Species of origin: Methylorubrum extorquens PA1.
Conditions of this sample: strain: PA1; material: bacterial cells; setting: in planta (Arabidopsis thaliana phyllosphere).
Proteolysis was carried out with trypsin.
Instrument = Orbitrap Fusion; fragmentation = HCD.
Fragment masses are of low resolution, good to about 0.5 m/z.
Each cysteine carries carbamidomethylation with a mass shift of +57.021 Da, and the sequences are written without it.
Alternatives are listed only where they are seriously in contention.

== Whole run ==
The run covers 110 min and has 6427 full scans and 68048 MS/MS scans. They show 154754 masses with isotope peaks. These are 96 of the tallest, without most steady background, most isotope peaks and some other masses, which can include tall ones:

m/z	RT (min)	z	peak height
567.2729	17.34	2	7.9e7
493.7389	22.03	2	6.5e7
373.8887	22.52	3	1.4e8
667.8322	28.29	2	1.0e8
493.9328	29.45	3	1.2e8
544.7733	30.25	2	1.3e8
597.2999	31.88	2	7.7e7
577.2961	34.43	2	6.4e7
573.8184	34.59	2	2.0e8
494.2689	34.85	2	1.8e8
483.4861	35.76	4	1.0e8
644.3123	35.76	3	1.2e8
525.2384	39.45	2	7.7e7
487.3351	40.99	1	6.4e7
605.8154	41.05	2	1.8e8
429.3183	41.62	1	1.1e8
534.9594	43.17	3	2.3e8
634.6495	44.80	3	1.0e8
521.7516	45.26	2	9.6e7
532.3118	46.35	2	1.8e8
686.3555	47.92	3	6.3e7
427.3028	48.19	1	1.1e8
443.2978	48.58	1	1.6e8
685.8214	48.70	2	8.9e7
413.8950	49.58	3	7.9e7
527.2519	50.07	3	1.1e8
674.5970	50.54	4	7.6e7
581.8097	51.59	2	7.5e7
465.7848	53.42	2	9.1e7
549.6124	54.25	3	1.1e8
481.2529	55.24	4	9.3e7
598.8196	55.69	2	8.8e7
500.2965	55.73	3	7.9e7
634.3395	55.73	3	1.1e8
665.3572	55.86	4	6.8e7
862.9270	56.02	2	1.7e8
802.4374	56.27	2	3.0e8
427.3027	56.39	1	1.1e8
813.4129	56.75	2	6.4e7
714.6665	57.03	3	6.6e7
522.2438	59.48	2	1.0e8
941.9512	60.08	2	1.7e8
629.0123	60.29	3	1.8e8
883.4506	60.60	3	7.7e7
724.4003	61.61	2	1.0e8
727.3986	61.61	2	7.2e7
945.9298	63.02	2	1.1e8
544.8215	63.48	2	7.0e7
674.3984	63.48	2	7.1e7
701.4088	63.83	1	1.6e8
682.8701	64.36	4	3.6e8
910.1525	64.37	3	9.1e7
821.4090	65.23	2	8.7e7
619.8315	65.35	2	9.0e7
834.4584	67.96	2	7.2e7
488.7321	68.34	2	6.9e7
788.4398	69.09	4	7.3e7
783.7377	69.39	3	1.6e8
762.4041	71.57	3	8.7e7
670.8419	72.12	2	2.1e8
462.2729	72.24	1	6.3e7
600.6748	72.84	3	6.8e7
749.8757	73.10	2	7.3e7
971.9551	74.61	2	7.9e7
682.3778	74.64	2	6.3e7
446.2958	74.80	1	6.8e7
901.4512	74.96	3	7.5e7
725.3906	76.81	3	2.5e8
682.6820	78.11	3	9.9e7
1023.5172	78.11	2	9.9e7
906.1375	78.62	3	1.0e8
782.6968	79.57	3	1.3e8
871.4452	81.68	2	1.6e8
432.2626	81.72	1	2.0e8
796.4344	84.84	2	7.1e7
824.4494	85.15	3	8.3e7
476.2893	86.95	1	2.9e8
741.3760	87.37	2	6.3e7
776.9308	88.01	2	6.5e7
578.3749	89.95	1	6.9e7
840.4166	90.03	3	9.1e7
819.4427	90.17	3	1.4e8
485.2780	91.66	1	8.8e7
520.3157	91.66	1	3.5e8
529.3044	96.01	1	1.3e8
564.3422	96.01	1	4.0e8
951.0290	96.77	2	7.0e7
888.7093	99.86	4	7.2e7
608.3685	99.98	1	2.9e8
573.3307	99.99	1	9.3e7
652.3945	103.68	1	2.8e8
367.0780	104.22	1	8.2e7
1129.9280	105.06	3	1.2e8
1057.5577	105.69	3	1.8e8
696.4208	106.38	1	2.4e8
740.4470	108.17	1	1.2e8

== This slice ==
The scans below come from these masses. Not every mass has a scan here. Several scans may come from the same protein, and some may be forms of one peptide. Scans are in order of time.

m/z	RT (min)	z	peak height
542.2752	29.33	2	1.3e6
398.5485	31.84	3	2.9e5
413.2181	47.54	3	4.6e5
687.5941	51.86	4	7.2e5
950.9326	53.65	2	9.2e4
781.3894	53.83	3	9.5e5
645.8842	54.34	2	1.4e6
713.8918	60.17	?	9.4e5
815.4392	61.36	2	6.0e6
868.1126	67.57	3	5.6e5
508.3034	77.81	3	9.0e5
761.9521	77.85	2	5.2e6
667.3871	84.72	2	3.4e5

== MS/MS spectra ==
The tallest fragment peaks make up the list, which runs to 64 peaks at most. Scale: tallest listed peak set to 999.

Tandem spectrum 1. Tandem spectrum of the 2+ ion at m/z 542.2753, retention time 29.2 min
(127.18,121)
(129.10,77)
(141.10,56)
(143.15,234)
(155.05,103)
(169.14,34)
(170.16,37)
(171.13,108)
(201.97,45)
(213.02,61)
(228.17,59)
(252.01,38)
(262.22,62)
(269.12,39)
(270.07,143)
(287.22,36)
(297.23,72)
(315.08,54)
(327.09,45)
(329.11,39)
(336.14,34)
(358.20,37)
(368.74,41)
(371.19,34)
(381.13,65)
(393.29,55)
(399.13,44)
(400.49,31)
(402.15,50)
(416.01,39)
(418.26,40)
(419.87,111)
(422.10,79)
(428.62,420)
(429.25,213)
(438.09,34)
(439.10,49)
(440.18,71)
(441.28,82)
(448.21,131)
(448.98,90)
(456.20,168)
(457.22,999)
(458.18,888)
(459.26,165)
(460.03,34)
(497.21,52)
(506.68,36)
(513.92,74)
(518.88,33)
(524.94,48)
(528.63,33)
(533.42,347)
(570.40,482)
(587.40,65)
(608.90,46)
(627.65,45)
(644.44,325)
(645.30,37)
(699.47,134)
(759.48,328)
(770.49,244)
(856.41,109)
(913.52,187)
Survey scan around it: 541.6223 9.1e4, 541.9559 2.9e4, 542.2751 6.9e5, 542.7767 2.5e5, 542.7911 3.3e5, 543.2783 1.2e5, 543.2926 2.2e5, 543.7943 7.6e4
First choice: GLGPDGEPVSR
Confidence: secure, 99%
Other possibilities: none in contention
Annotation: 143.15 = a2, 171.13 = b2, 228.17 = b3, 262.22 = y2, 297.23 = a4, 419.87 = y8-18^2, 428.62 = y8^2, 441.28 = y4-17, 457.22 = y9^2, 497.21 = b6, 533.42 = precursor-18^2, 587.40 = y5, 644.44 = y6, 645.30 = y6 isotope, 759.48 = y7, 856.41 = y8, 913.52 = y9

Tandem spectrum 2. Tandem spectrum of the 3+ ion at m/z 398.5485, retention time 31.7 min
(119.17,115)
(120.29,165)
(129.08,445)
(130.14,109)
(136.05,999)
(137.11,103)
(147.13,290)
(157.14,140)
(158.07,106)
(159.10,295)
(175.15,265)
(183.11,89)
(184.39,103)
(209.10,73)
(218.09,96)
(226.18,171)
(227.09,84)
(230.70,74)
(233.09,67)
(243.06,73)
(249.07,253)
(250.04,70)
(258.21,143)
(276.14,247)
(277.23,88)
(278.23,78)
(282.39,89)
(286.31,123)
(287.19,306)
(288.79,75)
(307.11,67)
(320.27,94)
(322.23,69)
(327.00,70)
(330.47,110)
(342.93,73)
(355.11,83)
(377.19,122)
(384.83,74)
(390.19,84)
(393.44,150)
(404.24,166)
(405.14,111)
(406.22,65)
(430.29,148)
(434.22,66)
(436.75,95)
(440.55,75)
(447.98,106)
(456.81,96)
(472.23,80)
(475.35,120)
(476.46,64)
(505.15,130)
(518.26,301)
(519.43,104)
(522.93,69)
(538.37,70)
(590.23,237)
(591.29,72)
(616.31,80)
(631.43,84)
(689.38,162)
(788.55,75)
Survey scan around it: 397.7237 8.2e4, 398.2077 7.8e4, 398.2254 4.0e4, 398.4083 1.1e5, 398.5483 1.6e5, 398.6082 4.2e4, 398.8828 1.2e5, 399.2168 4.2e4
First choice: YNKVVDAWAK
Confidence: secure, 99%
Other possibilities: none in contention
Annotation: 129.08 = y1-18, 136.05 = immonium Y, 147.13 = y1, 159.10 = immonium W, 218.09 = y2, 404.24 = y3, 406.22 = b3, 475.35 = y4, 590.23 = y5, 591.29 = y5 isotope, 689.38 = y6, 788.55 = y7

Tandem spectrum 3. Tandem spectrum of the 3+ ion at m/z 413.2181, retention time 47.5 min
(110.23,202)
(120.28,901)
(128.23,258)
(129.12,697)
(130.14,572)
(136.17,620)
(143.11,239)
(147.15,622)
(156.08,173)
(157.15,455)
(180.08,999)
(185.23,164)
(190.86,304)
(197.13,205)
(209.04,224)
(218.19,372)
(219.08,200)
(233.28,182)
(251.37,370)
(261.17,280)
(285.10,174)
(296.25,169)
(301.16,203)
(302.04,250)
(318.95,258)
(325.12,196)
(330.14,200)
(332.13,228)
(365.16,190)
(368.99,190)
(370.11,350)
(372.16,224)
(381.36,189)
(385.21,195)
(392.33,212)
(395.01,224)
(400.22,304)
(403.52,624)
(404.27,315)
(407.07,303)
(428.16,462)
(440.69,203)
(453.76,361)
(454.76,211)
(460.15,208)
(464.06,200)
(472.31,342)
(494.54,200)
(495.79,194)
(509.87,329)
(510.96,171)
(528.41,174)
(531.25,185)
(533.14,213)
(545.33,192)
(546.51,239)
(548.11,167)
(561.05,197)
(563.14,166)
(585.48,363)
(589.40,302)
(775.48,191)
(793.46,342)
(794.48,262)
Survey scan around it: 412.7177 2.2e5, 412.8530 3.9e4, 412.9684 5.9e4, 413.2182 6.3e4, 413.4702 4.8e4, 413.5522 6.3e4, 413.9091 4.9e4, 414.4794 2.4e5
First choice: IM(+15.99)ALGFSHAFK
Confidence: secure, 99%
Other possibilities: none in contention
Annotation: 110.23 = immonium H, 120.28 = immonium F, 129.12 = y1-18, 147.15 = y1, 261.17 = b2, 325.12 = b6^2, 332.13 = b3, 365.16 = y3, 368.99 = y6^2 or b7^2, 453.76 = y8^2, 546.51 = b10^2, 563.14 = y10^2, 589.40 = y5, 793.46 = y7

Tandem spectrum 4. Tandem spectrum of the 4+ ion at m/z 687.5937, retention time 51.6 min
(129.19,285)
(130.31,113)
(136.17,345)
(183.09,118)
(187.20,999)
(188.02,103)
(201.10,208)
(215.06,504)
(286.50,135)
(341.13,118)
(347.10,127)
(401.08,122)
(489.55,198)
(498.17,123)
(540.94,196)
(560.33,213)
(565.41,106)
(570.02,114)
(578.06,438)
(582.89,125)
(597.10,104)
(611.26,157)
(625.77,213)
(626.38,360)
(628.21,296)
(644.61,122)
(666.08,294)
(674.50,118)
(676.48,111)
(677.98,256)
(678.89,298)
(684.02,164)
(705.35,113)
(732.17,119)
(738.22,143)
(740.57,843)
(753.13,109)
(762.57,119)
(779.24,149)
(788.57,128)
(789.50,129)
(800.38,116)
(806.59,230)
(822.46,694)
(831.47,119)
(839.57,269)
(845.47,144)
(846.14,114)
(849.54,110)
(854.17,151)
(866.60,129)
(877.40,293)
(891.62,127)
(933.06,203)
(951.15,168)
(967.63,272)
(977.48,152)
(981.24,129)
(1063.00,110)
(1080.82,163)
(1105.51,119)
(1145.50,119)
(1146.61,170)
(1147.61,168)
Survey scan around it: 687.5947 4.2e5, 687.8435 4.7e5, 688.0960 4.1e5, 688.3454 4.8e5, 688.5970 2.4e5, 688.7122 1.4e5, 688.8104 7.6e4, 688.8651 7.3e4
First choice: TLVKDYEQQYNDGLITQGEKYNK
Confidence: secure, 99%
Other possibilities: none in contention
Annotation: 129.19 = y1-18, 136.17 = immonium Y, 187.20 = a2, 215.06 = b2, 489.55 = b8^2, 540.94 = y9^2, 738.22 = y6, 740.57 = y13^2, 831.47 = b7-18, 866.60 = y7, 967.63 = y8, 977.48 = b8, 1105.51 = b9

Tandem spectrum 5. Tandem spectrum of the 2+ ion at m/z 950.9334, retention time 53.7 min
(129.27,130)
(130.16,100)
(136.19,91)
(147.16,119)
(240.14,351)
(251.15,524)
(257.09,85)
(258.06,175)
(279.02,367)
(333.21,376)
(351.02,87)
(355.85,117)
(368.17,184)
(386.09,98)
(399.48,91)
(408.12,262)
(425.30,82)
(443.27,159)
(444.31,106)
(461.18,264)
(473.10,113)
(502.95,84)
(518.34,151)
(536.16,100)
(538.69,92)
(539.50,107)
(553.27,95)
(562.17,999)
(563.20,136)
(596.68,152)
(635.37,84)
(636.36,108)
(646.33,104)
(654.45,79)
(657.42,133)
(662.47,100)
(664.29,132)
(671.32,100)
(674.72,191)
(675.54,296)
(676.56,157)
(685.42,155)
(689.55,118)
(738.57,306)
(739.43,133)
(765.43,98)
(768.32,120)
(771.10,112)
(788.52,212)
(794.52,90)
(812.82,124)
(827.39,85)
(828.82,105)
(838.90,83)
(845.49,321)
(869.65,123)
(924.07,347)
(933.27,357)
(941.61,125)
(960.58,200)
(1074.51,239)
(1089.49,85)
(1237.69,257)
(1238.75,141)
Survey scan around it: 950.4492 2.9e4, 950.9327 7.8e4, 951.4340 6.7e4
First choice: DYEQQYNDGLITQGEK
Confidence: secure, 99%
Other possibilities: none in contention
Annotation: 136.19 = immonium Y, 147.16 = y1, 251.15 = a2, 279.02 = b2, 333.21 = y3, 408.12 = b3, 443.27 = y4-18, 461.18 = y4, 518.34 = b4-18, 536.16 = b4, 562.17 = y5, 563.20 = y5 isotope, 636.36 = a5, 646.33 = b5-18, 657.42 = y6-18, 664.29 = b5, 675.54 = y6, 676.56 = y6 isotope, 738.57 = y13-18^2, 788.52 = y7, 827.39 = b6, 845.49 = y8, 960.58 = y9, 1074.51 = y10, 1237.69 = y11, 1238.75 = y11 isotope

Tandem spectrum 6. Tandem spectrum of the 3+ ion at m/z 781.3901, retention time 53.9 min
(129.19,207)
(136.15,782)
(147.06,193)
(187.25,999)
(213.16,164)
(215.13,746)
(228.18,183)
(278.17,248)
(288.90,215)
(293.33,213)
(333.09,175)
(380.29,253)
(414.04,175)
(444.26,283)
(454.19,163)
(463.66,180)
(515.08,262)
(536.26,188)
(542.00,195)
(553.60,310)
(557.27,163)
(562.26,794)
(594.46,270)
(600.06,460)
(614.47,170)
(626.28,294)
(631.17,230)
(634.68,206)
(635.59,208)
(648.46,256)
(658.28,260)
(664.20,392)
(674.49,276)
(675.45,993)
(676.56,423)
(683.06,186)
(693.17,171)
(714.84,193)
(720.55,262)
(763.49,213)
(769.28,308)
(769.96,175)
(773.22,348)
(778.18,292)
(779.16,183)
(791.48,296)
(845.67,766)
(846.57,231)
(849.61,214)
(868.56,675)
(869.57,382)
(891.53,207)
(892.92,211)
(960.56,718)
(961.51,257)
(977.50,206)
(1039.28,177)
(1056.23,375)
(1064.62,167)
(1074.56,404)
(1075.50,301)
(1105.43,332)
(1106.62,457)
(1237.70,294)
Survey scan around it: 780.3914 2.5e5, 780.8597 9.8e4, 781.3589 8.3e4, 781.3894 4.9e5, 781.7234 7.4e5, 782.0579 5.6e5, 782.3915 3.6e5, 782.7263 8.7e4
Compared with scan 4, this peptide measures about 405.20 Da lighter. The peaks in common include scan 4's b2, b8 and b9. Moved by the same mass: scan 4's y6 to 333.09 (y3 here), y8 to 562.26 (y5 here).
First choice: TLVKDYEQQYNDGLITQGEK
Confidence: secure, 99%
Other possibilities: none in contention
Annotation: 129.19 = y1-18, 136.15 = immonium Y, 147.06 = y1, 187.25 = a2, 215.13 = b2, 333.09 = y3, 444.26 = y4-17, 553.60 = b9^2, 557.27 = b5, 562.26 = y5, 658.28 = y6-17, 674.49 = y12-18^2, 675.45 = y6, 676.56 = y6 isotope, 720.55 = b6, 778.18 = b13^2, 845.67 = y8, 846.57 = y8 isotope, 849.61 = b7, 960.56 = y9, 961.51 = y9 isotope, 977.50 = b8, 1064.62 = y18^2, 1074.56 = y10, 1075.50 = y10 isotope, 1105.43 = b9, 1237.70 = y11

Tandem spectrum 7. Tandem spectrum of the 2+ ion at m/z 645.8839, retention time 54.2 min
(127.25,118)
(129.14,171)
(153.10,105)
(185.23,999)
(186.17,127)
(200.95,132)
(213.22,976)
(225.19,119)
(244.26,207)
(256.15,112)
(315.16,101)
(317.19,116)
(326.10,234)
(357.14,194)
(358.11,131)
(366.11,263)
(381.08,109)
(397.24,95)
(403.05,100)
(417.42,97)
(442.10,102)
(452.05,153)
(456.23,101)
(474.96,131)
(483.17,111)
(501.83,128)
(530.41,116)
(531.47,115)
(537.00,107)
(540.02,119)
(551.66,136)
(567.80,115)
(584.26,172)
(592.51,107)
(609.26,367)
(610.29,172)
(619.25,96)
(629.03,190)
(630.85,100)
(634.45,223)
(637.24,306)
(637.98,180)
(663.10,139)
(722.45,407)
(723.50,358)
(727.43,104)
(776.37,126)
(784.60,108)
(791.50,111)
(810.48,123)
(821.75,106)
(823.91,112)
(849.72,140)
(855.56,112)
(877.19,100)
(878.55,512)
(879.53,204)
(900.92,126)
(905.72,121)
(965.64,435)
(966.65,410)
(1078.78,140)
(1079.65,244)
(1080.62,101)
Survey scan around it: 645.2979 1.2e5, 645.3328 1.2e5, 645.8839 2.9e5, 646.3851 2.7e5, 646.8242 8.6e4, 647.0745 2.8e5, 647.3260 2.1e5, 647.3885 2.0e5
First choice: VILSGVLPMHPK
Confidence: secure, 99%
Other possibilities: none in contention
Annotation: 129.14 = y1-18, 185.23 = a2, 213.22 = b2, 244.26 = y2, 540.02 = y10^2, 609.26 = y5, 610.29 = y5 isotope, 637.24 = precursor-18^2, 722.45 = y6, 878.55 = y8, 879.53 = y8 isotope, 965.64 = y9, 1078.78 = y10

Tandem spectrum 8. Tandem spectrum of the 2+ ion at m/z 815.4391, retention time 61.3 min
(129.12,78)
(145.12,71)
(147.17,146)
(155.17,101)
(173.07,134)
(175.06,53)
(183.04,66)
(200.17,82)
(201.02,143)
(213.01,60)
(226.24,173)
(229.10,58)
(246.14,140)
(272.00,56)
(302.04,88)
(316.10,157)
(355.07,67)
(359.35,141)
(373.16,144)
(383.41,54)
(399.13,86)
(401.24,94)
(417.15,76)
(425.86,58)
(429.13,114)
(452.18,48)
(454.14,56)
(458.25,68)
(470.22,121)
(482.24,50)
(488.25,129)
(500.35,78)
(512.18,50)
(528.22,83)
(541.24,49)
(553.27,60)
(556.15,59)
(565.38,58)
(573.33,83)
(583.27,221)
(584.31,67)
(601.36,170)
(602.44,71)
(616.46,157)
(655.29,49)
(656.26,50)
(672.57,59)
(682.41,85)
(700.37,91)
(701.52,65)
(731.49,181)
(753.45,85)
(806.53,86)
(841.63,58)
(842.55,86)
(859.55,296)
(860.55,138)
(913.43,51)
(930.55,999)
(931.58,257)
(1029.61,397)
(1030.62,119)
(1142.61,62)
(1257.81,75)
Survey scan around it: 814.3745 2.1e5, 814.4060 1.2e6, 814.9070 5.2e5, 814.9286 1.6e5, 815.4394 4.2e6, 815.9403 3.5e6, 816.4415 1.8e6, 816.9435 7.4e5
First choice: ATAEDLVAQDGTVIVK
Confidence: secure, 99%
Other possibilities: none in contention
Annotation: 129.12 = y1-18, 145.12 = a2, 147.17 = y1, 155.17 = b2-18, 173.07 = b2, 226.24 = b3-18, 246.14 = y2, 355.07 = b4-18, 359.35 = y3, 373.16 = b4, 458.25 = y4, 470.22 = b5-18, 488.25 = b5, 573.33 = a6, 583.27 = b6-18, 601.36 = b6, 602.44 = b6 isotope, 616.46 = y6, 682.41 = b7-18, 700.37 = b7, 731.49 = y7, 753.45 = b8-18, 806.53 = precursor-18^2, 841.63 = y8-18, 842.55 = y8-17, 859.55 = y8, 860.55 = y8 isotope, 930.55 = y9, 931.58 = y9 isotope, 1029.61 = y10, 1030.62 = y10 isotope, 1142.61 = y11, 1257.81 = y12

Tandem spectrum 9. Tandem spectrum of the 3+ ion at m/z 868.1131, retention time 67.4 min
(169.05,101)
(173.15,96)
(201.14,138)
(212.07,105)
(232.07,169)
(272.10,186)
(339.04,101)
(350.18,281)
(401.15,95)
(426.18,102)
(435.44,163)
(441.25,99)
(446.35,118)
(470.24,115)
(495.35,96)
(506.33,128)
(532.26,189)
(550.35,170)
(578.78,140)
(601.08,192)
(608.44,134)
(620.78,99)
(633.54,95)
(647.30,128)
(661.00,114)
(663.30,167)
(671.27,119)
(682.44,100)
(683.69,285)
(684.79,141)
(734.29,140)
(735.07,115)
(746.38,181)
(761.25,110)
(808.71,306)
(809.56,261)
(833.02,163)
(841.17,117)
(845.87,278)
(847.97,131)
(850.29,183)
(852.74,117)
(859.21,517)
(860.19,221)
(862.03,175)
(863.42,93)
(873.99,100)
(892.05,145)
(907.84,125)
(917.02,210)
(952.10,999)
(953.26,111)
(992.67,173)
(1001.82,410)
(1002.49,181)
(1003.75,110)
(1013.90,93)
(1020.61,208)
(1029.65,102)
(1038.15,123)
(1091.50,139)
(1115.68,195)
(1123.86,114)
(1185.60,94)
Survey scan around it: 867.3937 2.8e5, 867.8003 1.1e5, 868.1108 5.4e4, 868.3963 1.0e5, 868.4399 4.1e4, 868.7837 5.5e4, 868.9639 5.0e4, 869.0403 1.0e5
First choice: ATAEDLVAQDGTVIVKTNETIEER
Confidence: probable, 90%
Other possibilities: none in contention
Annotation: 173.15 = b2, 470.24 = b5-18, 647.30 = y5, 852.74 = y15^2, 952.10 = y17^2, 1001.82 = y18^2, 1115.68 = y20^2

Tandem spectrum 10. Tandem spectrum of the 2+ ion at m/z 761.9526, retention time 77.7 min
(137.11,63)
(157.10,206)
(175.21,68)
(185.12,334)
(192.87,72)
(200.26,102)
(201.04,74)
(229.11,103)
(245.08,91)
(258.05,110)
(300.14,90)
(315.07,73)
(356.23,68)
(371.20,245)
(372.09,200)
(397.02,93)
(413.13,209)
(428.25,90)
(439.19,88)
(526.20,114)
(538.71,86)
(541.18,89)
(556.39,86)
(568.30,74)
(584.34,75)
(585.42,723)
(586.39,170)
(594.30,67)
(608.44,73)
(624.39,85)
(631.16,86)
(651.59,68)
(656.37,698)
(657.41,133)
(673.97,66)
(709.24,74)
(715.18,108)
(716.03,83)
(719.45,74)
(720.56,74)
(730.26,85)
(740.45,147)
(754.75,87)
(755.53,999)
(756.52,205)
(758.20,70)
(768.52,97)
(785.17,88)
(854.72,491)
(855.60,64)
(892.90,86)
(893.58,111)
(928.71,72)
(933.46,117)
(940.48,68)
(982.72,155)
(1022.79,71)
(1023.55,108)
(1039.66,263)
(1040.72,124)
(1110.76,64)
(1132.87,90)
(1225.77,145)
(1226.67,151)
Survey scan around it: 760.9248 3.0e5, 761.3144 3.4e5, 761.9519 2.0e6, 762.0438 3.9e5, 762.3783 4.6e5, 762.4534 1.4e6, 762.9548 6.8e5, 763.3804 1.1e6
First choice: AIIDAGQVVAPLSIR
Confidence: secure, 99%
Other possibilities: none in contention
Annotation: 157.10 = a2 or y1-18, 175.21 = y1, 185.12 = b2, 413.13 = b4, 541.18 = b6, 568.30 = y5-17, 585.42 = y5, 586.39 = y5 isotope, 656.37 = y6, 657.41 = y6 isotope, 740.45 = a8, 755.53 = y7, 756.52 = y7 isotope, 768.52 = b8, 854.72 = y8, 855.60 = y8 isotope, 982.72 = y9, 1022.79 = y10-17, 1039.66 = y10, 1040.72 = y10 isotope, 1110.76 = y11, 1225.77 = y12

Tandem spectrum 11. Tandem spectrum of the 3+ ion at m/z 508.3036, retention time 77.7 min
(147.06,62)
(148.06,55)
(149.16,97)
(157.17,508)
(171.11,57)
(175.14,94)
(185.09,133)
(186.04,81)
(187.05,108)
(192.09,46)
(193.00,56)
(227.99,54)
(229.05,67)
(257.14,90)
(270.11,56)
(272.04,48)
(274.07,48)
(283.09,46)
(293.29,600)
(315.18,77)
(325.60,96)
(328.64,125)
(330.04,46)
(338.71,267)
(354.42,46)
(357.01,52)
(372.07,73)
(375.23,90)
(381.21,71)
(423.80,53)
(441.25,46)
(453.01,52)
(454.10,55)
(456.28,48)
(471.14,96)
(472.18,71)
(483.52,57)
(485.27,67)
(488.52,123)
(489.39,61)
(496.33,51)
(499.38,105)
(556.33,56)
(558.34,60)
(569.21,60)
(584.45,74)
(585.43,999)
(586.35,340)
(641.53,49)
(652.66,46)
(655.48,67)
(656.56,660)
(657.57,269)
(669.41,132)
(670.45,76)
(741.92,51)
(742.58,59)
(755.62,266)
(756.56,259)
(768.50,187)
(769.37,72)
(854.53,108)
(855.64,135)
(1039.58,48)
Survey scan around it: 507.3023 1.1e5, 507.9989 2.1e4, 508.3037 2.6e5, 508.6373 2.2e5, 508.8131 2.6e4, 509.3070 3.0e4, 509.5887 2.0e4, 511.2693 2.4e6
The same neutral mass as scan 10, at another charge and at about the same time. Shared peaks include that scan's b2, b8, y1, y5, y6, y7, y8 and y10.
First choice: AIIDAGQVVAPLSIR
Confidence: secure, 99%
Other possibilities: none in contention
Annotation: 157.17 = a2 or y1-18, 175.14 = y1, 185.09 = b2, 293.29 = y5^2, 375.23 = y3, 488.52 = y4, 585.43 = y5, 586.35 = y5 isotope, 656.56 = y6, 657.57 = y6 isotope, 669.41 = b7, 670.45 = b7 isotope, 755.62 = y7, 768.50 = b8, 769.37 = b8 isotope, 854.53 = y8, 1039.58 = y10

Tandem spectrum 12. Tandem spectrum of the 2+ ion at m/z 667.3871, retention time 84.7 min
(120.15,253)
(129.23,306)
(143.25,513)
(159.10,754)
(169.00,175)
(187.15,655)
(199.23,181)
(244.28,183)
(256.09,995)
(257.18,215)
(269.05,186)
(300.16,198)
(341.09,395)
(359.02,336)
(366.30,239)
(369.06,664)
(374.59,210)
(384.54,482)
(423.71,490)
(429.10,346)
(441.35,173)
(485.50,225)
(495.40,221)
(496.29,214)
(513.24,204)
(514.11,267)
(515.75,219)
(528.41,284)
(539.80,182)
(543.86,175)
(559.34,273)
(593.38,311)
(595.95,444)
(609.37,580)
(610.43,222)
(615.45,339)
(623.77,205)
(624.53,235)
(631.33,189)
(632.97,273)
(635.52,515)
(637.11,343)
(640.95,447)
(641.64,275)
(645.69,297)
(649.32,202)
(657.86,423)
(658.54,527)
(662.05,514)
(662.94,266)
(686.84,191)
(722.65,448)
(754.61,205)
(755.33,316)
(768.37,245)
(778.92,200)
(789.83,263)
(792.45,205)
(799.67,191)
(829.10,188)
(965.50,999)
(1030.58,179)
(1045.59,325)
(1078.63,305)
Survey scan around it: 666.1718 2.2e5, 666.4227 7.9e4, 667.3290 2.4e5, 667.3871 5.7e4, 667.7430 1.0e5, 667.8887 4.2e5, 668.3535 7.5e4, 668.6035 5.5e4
Relative to scan 7, the neutral mass is about 43.01 Da heavier. Recurring here: that scan's y2, y5, y6, y9, y10 and y10^2. Shifted by that mass: that scan's b2 to 256.09.
First choice: (+43.01)-VILSGVLPMHPK
Confidence: probable, 90%
Other possibilities: none in contention
Annotation: 129.23 = y1-18, 143.25 = b1, 244.28 = y2, 256.09 = b2, 341.09 = a3, 369.06 = b3, 495.40 = b5-18, 513.24 = b5, 539.80 = y10^2, 609.37 = y5, 610.43 = y5 isotope, 658.54 = precursor-18^2, 722.65 = y6, 965.50 = y9, 1078.63 = y10

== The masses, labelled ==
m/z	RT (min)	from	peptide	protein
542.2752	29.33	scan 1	GLGPDGEPVSR	rpoC
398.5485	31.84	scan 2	YNKVVDAWAK	rpoC
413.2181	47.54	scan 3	IM(+15.99)ALGFSHAFK	rpoC
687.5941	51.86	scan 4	TLVKDYEQQYNDGLITQGEKYNK	rpoC
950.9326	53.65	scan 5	DYEQQYNDGLITQGEK	rpoC
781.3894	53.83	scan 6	TLVKDYEQQYNDGLITQGEK	rpoC
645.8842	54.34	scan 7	VILSGVLPMHPK	rpoC
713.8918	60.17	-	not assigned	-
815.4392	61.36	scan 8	ATAEDLVAQDGTVIVK	rpoC
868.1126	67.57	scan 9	ATAEDLVAQDGTVIVKTNETIEER	rpoC
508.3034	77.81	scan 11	AIIDAGQVVAPLSIR	rpoC
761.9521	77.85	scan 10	AIIDAGQVVAPLSIR	rpoC
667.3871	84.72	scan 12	(+43.01)-VILSGVLPMHPK	rpoC

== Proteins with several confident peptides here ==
- Scans 1, 2, 3, 4, 5, 6, 7, 8, 9, 10, 11 and 12: 10 peptides of DNA-directed RNA polymerase subunit beta' (rpoC, A9W8N9, Methylorubrum extorquens). These scans cover residues 566-576, 585-596, 634-644, 669-698, 830-844 and 849-872 of its 1405 residues.